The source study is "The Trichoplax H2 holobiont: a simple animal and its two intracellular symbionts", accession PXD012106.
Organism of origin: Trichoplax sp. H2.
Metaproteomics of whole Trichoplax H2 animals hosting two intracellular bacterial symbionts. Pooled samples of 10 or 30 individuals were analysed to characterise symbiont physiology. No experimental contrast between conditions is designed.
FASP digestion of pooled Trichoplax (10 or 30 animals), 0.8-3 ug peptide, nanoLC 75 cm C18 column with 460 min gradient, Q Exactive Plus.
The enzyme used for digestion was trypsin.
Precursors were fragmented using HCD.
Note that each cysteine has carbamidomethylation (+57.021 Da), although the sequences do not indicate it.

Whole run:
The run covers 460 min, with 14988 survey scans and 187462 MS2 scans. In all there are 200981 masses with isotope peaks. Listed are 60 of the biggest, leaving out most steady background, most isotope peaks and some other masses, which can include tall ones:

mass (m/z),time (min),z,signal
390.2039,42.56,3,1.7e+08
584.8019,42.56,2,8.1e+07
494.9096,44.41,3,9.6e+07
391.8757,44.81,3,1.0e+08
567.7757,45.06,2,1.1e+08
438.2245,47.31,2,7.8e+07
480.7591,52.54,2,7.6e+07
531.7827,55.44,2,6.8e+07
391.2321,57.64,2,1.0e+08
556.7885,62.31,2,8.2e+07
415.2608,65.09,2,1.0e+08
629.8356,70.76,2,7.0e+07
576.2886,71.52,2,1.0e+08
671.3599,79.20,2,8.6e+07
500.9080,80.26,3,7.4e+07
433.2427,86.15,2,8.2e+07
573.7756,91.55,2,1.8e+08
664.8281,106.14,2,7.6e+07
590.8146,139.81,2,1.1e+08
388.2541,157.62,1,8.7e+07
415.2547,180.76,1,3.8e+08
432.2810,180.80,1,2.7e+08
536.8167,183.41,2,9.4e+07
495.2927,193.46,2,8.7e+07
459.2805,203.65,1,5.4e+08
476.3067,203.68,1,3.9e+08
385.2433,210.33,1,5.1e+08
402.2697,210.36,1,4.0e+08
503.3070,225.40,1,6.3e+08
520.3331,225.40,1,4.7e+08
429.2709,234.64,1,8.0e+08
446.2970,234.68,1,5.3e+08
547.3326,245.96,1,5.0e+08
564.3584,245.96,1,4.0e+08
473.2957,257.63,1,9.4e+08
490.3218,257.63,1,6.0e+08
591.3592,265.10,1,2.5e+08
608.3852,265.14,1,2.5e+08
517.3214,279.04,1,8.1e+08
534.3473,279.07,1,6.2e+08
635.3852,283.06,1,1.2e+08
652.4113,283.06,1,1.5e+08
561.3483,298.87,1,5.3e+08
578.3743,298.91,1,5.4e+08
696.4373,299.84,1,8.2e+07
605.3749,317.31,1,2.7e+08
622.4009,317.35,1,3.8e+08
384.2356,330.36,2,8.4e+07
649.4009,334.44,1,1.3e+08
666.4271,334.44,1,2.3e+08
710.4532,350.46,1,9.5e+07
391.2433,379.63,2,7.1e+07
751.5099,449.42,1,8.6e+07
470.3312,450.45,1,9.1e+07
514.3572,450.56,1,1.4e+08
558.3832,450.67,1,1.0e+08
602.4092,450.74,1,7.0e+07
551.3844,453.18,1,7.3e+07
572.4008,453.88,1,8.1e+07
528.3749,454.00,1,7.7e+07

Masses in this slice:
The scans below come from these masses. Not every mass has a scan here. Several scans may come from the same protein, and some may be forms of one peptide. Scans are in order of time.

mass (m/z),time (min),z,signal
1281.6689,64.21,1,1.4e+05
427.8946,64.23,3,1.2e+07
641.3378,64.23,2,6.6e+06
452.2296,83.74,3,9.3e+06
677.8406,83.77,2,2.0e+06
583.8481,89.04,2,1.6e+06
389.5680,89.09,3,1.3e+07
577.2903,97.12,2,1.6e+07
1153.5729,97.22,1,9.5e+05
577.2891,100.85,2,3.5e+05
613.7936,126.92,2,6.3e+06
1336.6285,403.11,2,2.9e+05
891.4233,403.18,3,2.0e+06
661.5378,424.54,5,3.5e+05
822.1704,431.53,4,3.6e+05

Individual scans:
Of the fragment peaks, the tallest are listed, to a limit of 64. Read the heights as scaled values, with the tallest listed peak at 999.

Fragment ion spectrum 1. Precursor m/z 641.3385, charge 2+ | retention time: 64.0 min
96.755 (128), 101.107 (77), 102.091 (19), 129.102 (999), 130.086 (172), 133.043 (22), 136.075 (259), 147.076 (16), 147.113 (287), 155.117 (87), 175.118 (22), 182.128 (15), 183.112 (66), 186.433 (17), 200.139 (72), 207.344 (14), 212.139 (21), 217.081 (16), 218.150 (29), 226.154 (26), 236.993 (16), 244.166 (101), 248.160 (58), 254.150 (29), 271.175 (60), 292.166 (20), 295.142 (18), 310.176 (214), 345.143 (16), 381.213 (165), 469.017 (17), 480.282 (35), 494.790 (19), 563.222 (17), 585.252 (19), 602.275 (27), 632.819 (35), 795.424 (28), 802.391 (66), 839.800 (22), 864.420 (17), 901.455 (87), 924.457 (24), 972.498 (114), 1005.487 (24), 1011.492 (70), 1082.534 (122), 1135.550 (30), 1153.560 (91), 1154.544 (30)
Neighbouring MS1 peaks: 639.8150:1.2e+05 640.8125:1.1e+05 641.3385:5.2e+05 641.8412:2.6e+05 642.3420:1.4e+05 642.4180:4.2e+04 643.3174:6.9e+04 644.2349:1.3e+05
Peak assignments: 147.113 (y1+), 310.176 (y2+), 381.213 (y3+), 480.282 (y4+), 795.424 (y7+), 924.457 (y8+), 1011.492 (y9+), 1082.534 (y10+), 1153.560 (y11+), 200.139 (b2+), 271.175 (b3+), 602.275 (b6+), 802.391 (b8+), 901.455 (b9+), 972.498 (b10+), 1135.550 (b11+), 129.102 (y1-H2O+), 130.086 (y1-NH3+), 292.166 (y2-H2O+), 182.128 (b2-H2O+), 183.112 (b2-NH3+), 254.150 (b3-NH3+), 585.252 (b6-NH3+), 101.107 (a1+), 632.819 (precursor-NH3++), 217.081 (int SE), 136.075 (imm Y)
Top candidate: KAASEDSLVAYK (confident, 99%)
Protein: 14-3-3 protein epsilon (TRIADDRAFT_63383, B3S6H3, Trichoplax adhaerens)

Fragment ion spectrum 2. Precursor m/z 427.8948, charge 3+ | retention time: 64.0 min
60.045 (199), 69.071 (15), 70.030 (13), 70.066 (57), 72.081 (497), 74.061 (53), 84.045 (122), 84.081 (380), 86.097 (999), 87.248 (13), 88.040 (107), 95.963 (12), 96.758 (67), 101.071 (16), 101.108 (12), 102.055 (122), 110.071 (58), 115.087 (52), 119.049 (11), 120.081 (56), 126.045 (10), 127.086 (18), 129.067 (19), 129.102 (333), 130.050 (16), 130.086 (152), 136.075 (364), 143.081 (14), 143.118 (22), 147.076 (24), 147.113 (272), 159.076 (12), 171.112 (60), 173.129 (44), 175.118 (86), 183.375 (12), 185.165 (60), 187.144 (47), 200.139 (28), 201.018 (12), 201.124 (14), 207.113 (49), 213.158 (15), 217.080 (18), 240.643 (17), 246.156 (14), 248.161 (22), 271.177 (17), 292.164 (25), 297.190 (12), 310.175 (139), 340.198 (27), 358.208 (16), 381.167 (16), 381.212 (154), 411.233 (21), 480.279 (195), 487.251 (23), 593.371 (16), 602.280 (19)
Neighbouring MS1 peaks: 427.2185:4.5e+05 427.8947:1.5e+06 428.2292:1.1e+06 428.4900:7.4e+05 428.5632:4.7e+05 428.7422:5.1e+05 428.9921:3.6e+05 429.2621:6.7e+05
Same neutral mass as scan 1, in a different charge state and at about the same time. Shared peaks include that scan's b2+, b3+, b6+, y1+, y2+, y3+ and y4+.
Peak assignments: 147.113 (y1+), 74.061 (y1++), 310.175 (y2+), 381.212 (y3+), 480.279 (y4+), 240.643 (y4++), 593.371 (y5+), 297.190 (y5++), 200.139 (b2+), 271.177 (b3+), 358.208 (b4+), 487.251 (b5+), 602.280 (b6+), 129.102 (y1-H2O+), 130.086 (y1-NH3+), 292.164 (y2-H2O+), 147.076 (y2-NH3++), 127.086 (b3-H2O++), 340.198 (b4-H2O+), 101.108 (a1+), 115.087 (int AA-CO), 143.081 (int AA), 143.118 (int VA-CO), 159.076 (int AS), 171.112 (int VA), 173.129 (int SL-CO), 185.165 (int LV-CO), 201.124 (int SL), 213.158 (int LV), 217.080 (int SE), 60.045 (imm S), 72.081 (imm V), 84.045 (imm E-H2O), 84.081 (imm K-NH3), 86.097 (imm L/I), 88.040 (imm D), 102.055 (imm E), 136.075 (imm Y)
Top candidate: KAASEDSLVAYK (confident, 99%)
Protein: 14-3-3 protein epsilon (TRIADDRAFT_63383, B3S6H3, Trichoplax adhaerens)

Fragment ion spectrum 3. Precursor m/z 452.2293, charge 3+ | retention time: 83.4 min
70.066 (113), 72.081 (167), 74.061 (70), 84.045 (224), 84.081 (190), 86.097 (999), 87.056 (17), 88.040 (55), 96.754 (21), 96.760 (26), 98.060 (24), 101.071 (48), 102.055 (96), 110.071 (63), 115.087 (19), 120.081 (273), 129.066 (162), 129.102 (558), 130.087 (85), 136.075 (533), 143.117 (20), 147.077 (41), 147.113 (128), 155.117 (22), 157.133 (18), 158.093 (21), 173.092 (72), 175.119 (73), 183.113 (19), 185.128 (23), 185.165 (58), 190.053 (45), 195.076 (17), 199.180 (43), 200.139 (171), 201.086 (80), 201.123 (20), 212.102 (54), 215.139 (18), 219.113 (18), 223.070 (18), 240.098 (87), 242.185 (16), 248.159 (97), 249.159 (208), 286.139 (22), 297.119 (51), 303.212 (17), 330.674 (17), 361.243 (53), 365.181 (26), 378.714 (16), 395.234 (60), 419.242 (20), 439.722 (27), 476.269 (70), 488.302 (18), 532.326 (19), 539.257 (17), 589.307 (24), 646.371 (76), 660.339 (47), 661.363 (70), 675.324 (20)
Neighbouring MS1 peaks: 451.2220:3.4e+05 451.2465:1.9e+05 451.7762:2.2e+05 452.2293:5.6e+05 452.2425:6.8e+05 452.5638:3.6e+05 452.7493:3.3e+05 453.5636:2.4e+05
Peak assignments: 147.113 (y1+), 74.061 (y1++), 303.212 (y2+), 589.307 (y5+), 660.339 (y6+), 330.674 (y6++), 439.722 (y8++), 129.102 (y1-H2O+), 130.087 (y1-NH3+), 249.159 (a2+), 101.071 (int AG-CO), 129.066 (int AG), 157.133 (int LA-CO), 173.092 (int AE-CO), 185.128 (int LA), 201.086 (int AE), 219.113 (int FA), 84.045 (imm E-H2O), 84.081 (imm K-NH3), 86.097 (imm L/I), 87.056 (imm N), 88.040 (imm D), 102.055 (imm E), 120.081 (imm F), 136.075 (imm Y)
Top candidate: YLAEFAAGNDRK (fairly confident, 90%)
Protein: 14-3-3 protein epsilon (TRIADDRAFT_63383, B3S6H3, Trichoplax adhaerens)

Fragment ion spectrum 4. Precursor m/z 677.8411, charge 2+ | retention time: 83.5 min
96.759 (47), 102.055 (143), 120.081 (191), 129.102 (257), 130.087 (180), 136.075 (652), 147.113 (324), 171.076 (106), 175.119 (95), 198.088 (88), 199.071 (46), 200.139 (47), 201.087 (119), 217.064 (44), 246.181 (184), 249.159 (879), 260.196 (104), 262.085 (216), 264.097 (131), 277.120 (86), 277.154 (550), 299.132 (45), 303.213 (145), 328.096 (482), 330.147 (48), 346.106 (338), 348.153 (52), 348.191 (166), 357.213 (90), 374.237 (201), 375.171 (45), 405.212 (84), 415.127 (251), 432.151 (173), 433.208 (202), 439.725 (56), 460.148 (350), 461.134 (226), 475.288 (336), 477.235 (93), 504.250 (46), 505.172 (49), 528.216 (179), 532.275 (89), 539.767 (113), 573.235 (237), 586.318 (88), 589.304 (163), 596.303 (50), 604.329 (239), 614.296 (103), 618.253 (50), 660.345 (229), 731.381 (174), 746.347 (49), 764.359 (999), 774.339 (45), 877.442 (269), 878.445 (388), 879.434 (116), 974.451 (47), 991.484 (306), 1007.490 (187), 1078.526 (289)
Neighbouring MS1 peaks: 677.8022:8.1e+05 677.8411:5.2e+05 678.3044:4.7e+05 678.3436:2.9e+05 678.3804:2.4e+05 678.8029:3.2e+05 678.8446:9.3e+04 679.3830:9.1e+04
The same neutral mass as scan 3, at another charge and at about the same time. Shared peaks include scan 3's y1+, y2+, y5+, y6+ and y8++.
Peak assignments: 147.113 (y1+), 303.213 (y2+), 589.304 (y5+), 660.345 (y6+), 731.381 (y7+), 878.445 (y8+), 439.725 (y8++), 1007.490 (y9+), 504.250 (y9++), 1078.526 (y10+), 539.767 (y10++), 596.303 (y11++), 277.154 (b2+), 348.191 (b3+), 477.235 (b4+), 129.102 (y1-H2O+), 130.087 (y1-NH3+), 249.159 (a2+), 201.087 (int AE), 277.120 (int EF), 330.147 (int AEF-H2O), 348.153 (int AEF), 102.055 (imm E), 120.081 (imm F), 136.075 (imm Y)
Top candidate: YLAEFAAGNDRK (confident, 99%)
Protein: 14-3-3 protein epsilon (TRIADDRAFT_63383, B3S6H3, Trichoplax adhaerens)
Another precursor seems to contribute: ESM[Oxidation]NICETNLK, charge 2, m/z 677.80; its peaks: 260.196 (y2+), 374.237 (y3+), 475.288 (y4+), 604.329 (y5+), 764.359 (y6+), 877.442 (y7+), 991.484 (y8+)

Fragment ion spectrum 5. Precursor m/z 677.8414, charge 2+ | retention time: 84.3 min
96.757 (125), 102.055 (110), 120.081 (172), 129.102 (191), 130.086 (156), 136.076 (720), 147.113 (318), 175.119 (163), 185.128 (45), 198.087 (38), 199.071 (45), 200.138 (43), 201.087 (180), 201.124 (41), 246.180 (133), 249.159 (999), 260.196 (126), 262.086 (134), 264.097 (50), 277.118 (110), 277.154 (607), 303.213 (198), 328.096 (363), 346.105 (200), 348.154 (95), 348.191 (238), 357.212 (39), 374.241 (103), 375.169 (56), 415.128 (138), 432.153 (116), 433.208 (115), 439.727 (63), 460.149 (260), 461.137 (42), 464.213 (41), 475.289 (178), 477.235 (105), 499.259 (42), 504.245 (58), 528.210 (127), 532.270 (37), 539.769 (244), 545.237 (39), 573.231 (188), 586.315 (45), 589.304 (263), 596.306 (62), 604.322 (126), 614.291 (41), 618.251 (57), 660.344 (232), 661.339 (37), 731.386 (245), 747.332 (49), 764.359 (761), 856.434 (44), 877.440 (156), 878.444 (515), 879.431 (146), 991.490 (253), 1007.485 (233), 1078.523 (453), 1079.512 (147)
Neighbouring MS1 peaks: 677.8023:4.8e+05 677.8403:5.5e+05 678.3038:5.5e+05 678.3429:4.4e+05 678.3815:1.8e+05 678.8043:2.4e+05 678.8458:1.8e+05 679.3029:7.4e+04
Same precursor as scan 4. Shared peaks include that scan's y7+, y8+, y8++, y9+, y9++, y10+, y10++ and y11++.
Peak assignments: 147.113 (y1+), 303.213 (y2+), 589.304 (y5+), 660.344 (y6+), 731.386 (y7+), 878.444 (y8+), 439.727 (y8++), 1007.485 (y9+), 504.245 (y9++), 1078.523 (y10+), 539.769 (y10++), 596.306 (y11++), 277.154 (b2+), 348.191 (b3+), 477.235 (b4+), 129.102 (y1-H2O+), 130.086 (y1-NH3+), 249.159 (a2+), 185.128 (int LA), 201.087 (int AE), 277.118 (int EF), 348.154 (int AEF), 102.055 (imm E), 120.081 (imm F), 136.076 (imm Y)
Top candidate: YLAEFAAGNDRK (confident, 99%)
Protein: 14-3-3 protein epsilon (TRIADDRAFT_63383, B3S6H3, Trichoplax adhaerens)
Another precursor seems to contribute: ESM[Oxidation]NICETNLK, charge 2, m/z 677.80; its peaks: 260.196 (y2+), 374.241 (y3+), 475.289 (y4+), 764.359 (y6+), 877.440 (y7+), 991.490 (y8+)

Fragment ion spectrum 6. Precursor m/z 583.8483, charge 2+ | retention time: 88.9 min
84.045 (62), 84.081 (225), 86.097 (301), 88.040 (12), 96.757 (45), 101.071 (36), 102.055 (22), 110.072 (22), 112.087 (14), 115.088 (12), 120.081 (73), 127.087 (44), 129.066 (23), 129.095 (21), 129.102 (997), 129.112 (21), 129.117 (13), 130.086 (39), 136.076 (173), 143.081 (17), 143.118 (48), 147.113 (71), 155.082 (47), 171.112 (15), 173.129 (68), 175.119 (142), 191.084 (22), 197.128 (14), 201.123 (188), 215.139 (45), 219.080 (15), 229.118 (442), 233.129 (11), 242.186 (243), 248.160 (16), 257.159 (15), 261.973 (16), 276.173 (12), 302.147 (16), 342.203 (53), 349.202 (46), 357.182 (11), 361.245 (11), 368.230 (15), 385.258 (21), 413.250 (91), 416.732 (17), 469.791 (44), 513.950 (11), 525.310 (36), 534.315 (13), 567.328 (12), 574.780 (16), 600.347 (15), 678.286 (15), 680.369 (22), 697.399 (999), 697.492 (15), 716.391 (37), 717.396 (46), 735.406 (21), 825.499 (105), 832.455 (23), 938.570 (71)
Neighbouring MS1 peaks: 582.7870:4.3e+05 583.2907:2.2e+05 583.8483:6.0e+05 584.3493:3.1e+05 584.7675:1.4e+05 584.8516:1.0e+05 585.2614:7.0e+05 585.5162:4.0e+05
Peak assignments: 175.119 (y1+), 385.258 (y3+), 600.347 (y5+), 697.399 (y6+), 349.202 (y6++), 825.499 (y7+), 413.250 (y7++), 938.570 (y8+), 469.791 (y8++), 534.315 (y9++), 229.118 (b2+), 342.203 (b3+), 368.230 (y3-NH3+), 680.369 (y6-NH3+), 525.310 (y9-H2O++), 201.123 (a2+), 242.186 (int LK), 84.045 (imm E-H2O), 84.081 (imm K-NH3), 86.097 (imm L/I), 102.055 (imm E), 112.087 (imm R-NH3), 129.112 (imm R)
Top candidate: VELKPTNPIR (confident, 99%)
Protein: 14-3-3 protein epsilon (TRIADDRAFT_63383, B3S6H3, Trichoplax adhaerens)

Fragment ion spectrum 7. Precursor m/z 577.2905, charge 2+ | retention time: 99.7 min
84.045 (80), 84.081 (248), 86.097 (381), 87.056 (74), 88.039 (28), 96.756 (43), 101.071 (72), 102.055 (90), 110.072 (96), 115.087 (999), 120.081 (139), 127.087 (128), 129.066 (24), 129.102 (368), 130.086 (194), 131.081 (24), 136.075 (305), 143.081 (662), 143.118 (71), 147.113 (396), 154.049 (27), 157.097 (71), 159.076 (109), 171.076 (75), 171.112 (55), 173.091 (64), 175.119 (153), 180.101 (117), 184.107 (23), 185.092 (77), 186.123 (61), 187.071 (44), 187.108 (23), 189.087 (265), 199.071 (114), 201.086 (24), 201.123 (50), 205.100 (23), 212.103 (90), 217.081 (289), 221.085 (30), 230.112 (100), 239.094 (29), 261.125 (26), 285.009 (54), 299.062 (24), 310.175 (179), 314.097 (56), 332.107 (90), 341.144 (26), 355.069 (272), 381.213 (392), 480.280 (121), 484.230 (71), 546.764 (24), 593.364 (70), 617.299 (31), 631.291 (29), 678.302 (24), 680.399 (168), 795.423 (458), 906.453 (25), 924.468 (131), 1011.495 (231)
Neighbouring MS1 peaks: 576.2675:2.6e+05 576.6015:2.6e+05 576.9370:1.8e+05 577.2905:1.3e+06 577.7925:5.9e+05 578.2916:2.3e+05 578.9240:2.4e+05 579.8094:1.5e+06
Against scan 1, the neutral mass is about 128.10 Da lighter. Shared peaks include that scan's y1+, y2+, y3+, y4+, y7+, y8+ and y9+. Shifted by that mass: scan 1's b3+ to 143.081 (b2+ here).
Peak assignments: 147.113 (y1+), 310.175 (y2+), 381.213 (y3+), 480.280 (y4+), 593.364 (y5+), 680.399 (y6+), 795.423 (y7+), 924.468 (y8+), 1011.495 (y9+), 143.081 (b2+), 230.112 (b3+), 129.102 (y1-H2O+), 130.086 (y1-NH3+), 906.453 (y8-H2O+), 212.103 (b3-H2O+), 341.144 (b4-H2O+), 115.087 (a2+), 131.081 (int AS-CO), 143.118 (int VA-CO), 159.076 (int AS), 171.112 (int VA), 189.087 (int SE-CO), 199.071 (int SE-H2O), 201.123 (int SL), 217.081 (int SE), 314.097 (int SED-H2O), 332.107 (int SED), 84.045 (imm E-H2O), 84.081 (imm K-NH3), 86.097 (imm L/I), 88.039 (imm D), 102.055 (imm E), 136.075 (imm Y)
Top candidate: AASEDSLVAYK (confident, 99%)
Protein: 14-3-3 protein epsilon (TRIADDRAFT_63383, B3S6H3, Trichoplax adhaerens)

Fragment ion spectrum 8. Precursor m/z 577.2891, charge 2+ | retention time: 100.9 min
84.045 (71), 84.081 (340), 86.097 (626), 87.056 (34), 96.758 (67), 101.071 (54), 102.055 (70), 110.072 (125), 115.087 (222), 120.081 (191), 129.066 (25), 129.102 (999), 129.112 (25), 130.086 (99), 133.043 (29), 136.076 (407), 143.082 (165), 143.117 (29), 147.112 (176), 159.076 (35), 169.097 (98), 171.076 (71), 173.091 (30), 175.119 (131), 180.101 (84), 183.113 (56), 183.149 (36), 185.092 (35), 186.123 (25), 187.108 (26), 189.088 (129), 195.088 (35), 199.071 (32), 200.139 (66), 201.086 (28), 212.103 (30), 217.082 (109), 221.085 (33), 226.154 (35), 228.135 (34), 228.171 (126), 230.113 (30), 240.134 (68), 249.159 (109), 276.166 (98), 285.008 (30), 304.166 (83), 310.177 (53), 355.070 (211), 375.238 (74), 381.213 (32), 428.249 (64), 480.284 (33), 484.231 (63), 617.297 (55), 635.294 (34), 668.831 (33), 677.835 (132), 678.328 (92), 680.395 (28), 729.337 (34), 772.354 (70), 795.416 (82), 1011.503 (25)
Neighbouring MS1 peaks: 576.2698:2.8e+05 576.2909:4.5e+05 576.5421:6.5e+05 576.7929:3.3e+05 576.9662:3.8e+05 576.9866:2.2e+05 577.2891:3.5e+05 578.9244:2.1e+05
Same precursor as scan 7. Recurring here: scan 7's b3+, y1+, y2+, y3+, y4+, y6+, y7+ and y9+.
Peak assignments: 147.112 (y1+), 310.177 (y2+), 381.213 (y3+), 480.284 (y4+), 680.395 (y6+), 795.416 (y7+), 1011.503 (y9+), 143.082 (b2+), 230.113 (b3+), 129.102 (y1-H2O+), 130.086 (y1-NH3+), 212.103 (b3-H2O+), 115.087 (a2+), 84.045 (imm E-H2O), 84.081 (imm K-NH3), 86.097 (imm L/I), 102.055 (imm E), 136.076 (imm Y)
Top candidate: AASEDSLVAYK (confident, 99%)
Protein: 14-3-3 protein epsilon (TRIADDRAFT_63383, B3S6H3, Trichoplax adhaerens)

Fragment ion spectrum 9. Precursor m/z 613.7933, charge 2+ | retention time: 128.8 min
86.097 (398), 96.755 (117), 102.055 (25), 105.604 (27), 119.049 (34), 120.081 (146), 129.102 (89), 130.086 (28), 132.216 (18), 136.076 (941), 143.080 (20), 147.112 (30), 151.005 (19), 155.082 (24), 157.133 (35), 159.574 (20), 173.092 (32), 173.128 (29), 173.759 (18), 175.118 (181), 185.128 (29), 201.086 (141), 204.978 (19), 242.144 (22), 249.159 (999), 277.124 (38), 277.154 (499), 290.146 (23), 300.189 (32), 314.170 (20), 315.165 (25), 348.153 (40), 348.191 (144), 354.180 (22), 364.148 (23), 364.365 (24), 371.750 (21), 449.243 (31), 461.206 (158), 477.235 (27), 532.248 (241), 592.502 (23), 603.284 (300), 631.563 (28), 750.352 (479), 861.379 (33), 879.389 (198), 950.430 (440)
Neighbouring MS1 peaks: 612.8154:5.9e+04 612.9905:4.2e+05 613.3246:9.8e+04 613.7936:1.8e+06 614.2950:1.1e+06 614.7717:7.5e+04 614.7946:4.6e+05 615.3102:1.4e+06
Against scan 3, the neutral mass is about 128.09 Da lighter. Shifted by that mass: scan 3's y2+ to 175.118 (y1+ here), y5+ to 461.206 (y4+ here), y6+ to 532.248 (y5+ here).
Peak assignments: 175.118 (y1+), 290.146 (y2+), 461.206 (y4+), 532.248 (y5+), 603.284 (y6+), 750.352 (y7+), 879.389 (y8+), 950.430 (y9+), 277.154 (b2+), 348.191 (b3+), 477.235 (b4+), 861.379 (y8-H2O+), 249.159 (a2+), 449.243 (a4+), 143.080 (int AA), 157.133 (int LA-CO), 173.092 (int AE-CO), 185.128 (int LA), 201.086 (int AE), 314.170 (int LAE), 348.153 (int AEF), 86.097 (imm L/I), 102.055 (imm E), 120.081 (imm F), 136.076 (imm Y)
Top candidate: YLAEFAAGNDR (confident, 99%)
Protein: 14-3-3 protein epsilon (TRIADDRAFT_63383, B3S6H3, Trichoplax adhaerens)

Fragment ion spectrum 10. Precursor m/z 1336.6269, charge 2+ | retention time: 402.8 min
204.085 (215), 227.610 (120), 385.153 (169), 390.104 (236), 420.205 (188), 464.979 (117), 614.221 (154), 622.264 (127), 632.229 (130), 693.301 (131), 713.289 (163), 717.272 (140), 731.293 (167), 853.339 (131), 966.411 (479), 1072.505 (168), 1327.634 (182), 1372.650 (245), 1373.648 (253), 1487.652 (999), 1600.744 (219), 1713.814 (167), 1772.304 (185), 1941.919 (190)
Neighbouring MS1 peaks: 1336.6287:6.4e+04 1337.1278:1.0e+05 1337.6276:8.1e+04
Peak assignments: 420.205 (y4+), 622.264 (y6+), 693.301 (y7+), 853.339 (y8+), 966.411 (y9+), 1372.650 (y13+), 1487.652 (y14+), 1600.744 (y15+), 1713.814 (y16+), 1941.919 (y18+), 632.229 (b5+), 731.293 (b6+), 1072.505 (b9+), 385.153 (b3-H2O+), 614.221 (b5-H2O+), 713.289 (b6-H2O+), 1327.634 (precursor-H2O++), 390.104 (int CND), 1373.648 (y13+ M+1)
Top candidate: EICNDVLDLLN[Deamidated]GHLVLCASDGESK (fairly confident, 90%)
Protein: 14-3-3 protein epsilon (TRIADDRAFT_63383, B3S6H3, Trichoplax adhaerens)

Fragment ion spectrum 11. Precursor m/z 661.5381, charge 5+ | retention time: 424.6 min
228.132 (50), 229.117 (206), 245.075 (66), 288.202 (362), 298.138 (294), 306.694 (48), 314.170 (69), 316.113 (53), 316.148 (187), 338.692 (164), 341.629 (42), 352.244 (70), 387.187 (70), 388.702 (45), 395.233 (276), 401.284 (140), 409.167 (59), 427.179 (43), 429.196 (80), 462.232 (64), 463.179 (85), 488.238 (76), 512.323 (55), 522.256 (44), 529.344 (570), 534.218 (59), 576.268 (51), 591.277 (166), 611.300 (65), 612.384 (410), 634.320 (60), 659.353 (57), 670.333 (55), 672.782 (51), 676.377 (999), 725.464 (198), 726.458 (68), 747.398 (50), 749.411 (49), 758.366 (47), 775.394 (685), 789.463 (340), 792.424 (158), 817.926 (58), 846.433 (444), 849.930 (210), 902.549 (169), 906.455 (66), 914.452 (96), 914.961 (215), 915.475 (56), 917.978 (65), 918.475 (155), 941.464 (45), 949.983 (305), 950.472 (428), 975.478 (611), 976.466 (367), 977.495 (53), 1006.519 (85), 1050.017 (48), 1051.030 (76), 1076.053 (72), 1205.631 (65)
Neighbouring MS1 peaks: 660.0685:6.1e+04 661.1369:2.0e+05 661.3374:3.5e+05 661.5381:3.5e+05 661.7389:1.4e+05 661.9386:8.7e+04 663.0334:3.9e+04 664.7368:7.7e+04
Peak assignments: 288.202 (y2+), 401.284 (y3+), 529.344 (y4+), 676.377 (y5+), 338.692 (y5++), 789.463 (y6+), 395.233 (y6++), 902.549 (y7+), 792.424 (y13++), 849.930 (y14++), 914.452 (y15++), 949.983 (y16++), 1006.519 (y17++), 462.232 (b4+), 591.277 (b5+), 775.394 (b7+), 846.433 (b8+), 975.478 (b9+), 488.238 (b9++), 512.323 (y4-NH3+), 612.384 (y5-CH4SO+), 659.353 (y5-NH3+), 306.694 (y5-CH4SO++), 725.464 (y6-CH4SO+), 917.978 (y16-CH4SO++), 941.464 (y16-NH3++), 758.366 (b7-NH3+), 747.398 (a7+), 229.117 (int LD), 245.075 (int DE), 298.138 (int LDS-H2O), 314.170 (int EAI), 316.113 (int DEA), 316.148 (int LDS), 387.187 (int DSLA), 429.196 (int DEAI), 463.179 (int AFDE), 914.961 (y15++ M+1), 918.475 (y16-CH4SO++ M+1)
Top candidate: KAFDEAIAELDSLAEDSYKDSTLIM[Oxidation]QLLR at M+2 (confident, 99%)
Protein: 14-3-3 protein epsilon (TRIADDRAFT_63383, B3S6H3, Trichoplax adhaerens)

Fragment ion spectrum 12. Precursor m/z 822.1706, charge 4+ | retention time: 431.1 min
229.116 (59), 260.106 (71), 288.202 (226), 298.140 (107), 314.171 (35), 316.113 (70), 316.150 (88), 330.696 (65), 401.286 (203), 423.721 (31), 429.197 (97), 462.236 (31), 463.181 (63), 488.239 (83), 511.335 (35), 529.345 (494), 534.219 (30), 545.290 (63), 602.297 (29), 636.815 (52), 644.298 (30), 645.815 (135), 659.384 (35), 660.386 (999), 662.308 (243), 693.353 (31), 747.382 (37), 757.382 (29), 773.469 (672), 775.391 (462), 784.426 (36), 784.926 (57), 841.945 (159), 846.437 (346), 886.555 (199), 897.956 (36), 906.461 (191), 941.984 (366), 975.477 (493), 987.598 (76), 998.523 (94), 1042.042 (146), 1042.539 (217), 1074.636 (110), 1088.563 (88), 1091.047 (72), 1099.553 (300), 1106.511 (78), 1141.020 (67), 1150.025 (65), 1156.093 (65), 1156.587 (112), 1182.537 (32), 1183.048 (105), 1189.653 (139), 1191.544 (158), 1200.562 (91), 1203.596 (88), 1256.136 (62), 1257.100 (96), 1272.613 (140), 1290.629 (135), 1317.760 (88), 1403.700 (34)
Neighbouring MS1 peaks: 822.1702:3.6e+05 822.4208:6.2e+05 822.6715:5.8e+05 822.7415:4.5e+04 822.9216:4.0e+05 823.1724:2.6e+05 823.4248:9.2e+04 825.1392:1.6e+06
Peak assignments: 288.202 (y2+), 401.286 (y3+), 529.345 (y4+), 660.386 (y5+), 330.696 (y5++), 773.469 (y6+), 886.555 (y7+), 987.598 (y8+), 1074.636 (y9+), 1189.653 (y10+), 1317.760 (y11+), 659.384 (y11++), 784.426 (y13++), 841.945 (y14++), 906.461 (y15++), 941.984 (y16++), 998.523 (y17++), 1042.042 (y18++), 1099.553 (y19++), 1156.093 (y20++), 1256.136 (y22++), 462.236 (b4+), 662.308 (b6+), 775.391 (b7+), 846.437 (b8+), 423.721 (b8++), 975.477 (b9+), 488.239 (b9++), 1088.563 (b10+), 1203.596 (b11+), 602.297 (b11++), 1290.629 (b12+), 645.815 (b12++), 1403.700 (b13+), 1106.511 (b20++), 1150.025 (b21++), 1200.562 (b22++), 1257.100 (b23++), 511.335 (y4-H2O+), 897.956 (y15-NH3++), 1091.047 (y19-NH3++), 644.298 (b6-H2O+), 757.382 (b7-H2O+), 1272.613 (b12-H2O+), 636.815 (b12-H2O++), 693.353 (b13-H2O++), 1141.020 (b21-H2O++), 1191.544 (b22-H2O++), 229.116 (int LD), 260.106 (int MQ), 298.140 (int LDS-H2O), 314.171 (int EAI), 316.113 (int DEA), 316.150 (int LDS), 429.197 (int DEAI), 463.181 (int AFDE), 784.926 (y13++ M+1), 1042.539 (y18++ M+1), 1156.587 (y20++ M+1)
Top candidate: KAFDEAIAELDSLAEDSYKDSTLIMQLLR (confident, 99%)
Protein: 14-3-3 protein epsilon (TRIADDRAFT_63383, B3S6H3, Trichoplax adhaerens)

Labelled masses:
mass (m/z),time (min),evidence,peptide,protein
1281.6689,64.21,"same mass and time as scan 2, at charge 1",KAASEDSLVAYK,14-3-3 protein epsilon (B3S6H3)
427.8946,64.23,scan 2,KAASEDSLVAYK,14-3-3 protein epsilon (B3S6H3)
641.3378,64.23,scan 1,KAASEDSLVAYK,14-3-3 protein epsilon (B3S6H3)
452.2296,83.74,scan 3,YLAEFAAGNDRK,14-3-3 protein epsilon (B3S6H3)
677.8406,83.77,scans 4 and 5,YLAEFAAGNDRK,14-3-3 protein epsilon (B3S6H3)
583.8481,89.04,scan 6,VELKPTNPIR,14-3-3 protein epsilon (B3S6H3)
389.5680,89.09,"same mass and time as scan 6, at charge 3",VELKPTNPIR,14-3-3 protein epsilon (B3S6H3)
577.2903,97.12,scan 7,AASEDSLVAYK,14-3-3 protein epsilon (B3S6H3)
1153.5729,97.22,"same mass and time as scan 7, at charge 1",AASEDSLVAYK,14-3-3 protein epsilon (B3S6H3)
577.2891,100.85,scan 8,AASEDSLVAYK,14-3-3 protein epsilon (B3S6H3)
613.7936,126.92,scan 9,YLAEFAAGNDR,14-3-3 protein epsilon (B3S6H3)
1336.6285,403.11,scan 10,EICNDVLDLLN[Deamidated]GHLVLCASDGESK,14-3-3 protein epsilon (B3S6H3)
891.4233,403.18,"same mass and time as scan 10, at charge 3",EICNDVLDLLN[Deamidated]GHLVLCASDGESK,14-3-3 protein epsilon (B3S6H3)
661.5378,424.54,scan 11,KAFDEAIAELDSLAEDSYKDSTLIM[Oxidation]QLLR at M+2,14-3-3 protein epsilon (B3S6H3)
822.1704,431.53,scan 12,KAFDEAIAELDSLAEDSYKDSTLIMQLLR,14-3-3 protein epsilon (B3S6H3)

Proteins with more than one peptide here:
- Scans 1, 2, 3, 4, 5, 6, 7, 8, 9, 10, 11 and 12: 7 peptides of 14-3-3 protein epsilon (TRIADDRAFT_63383, B3S6H3, Trichoplax adhaerens). These scans cover residues 95-118, 131-153, 161-170 and 197-225 of its 256 residues.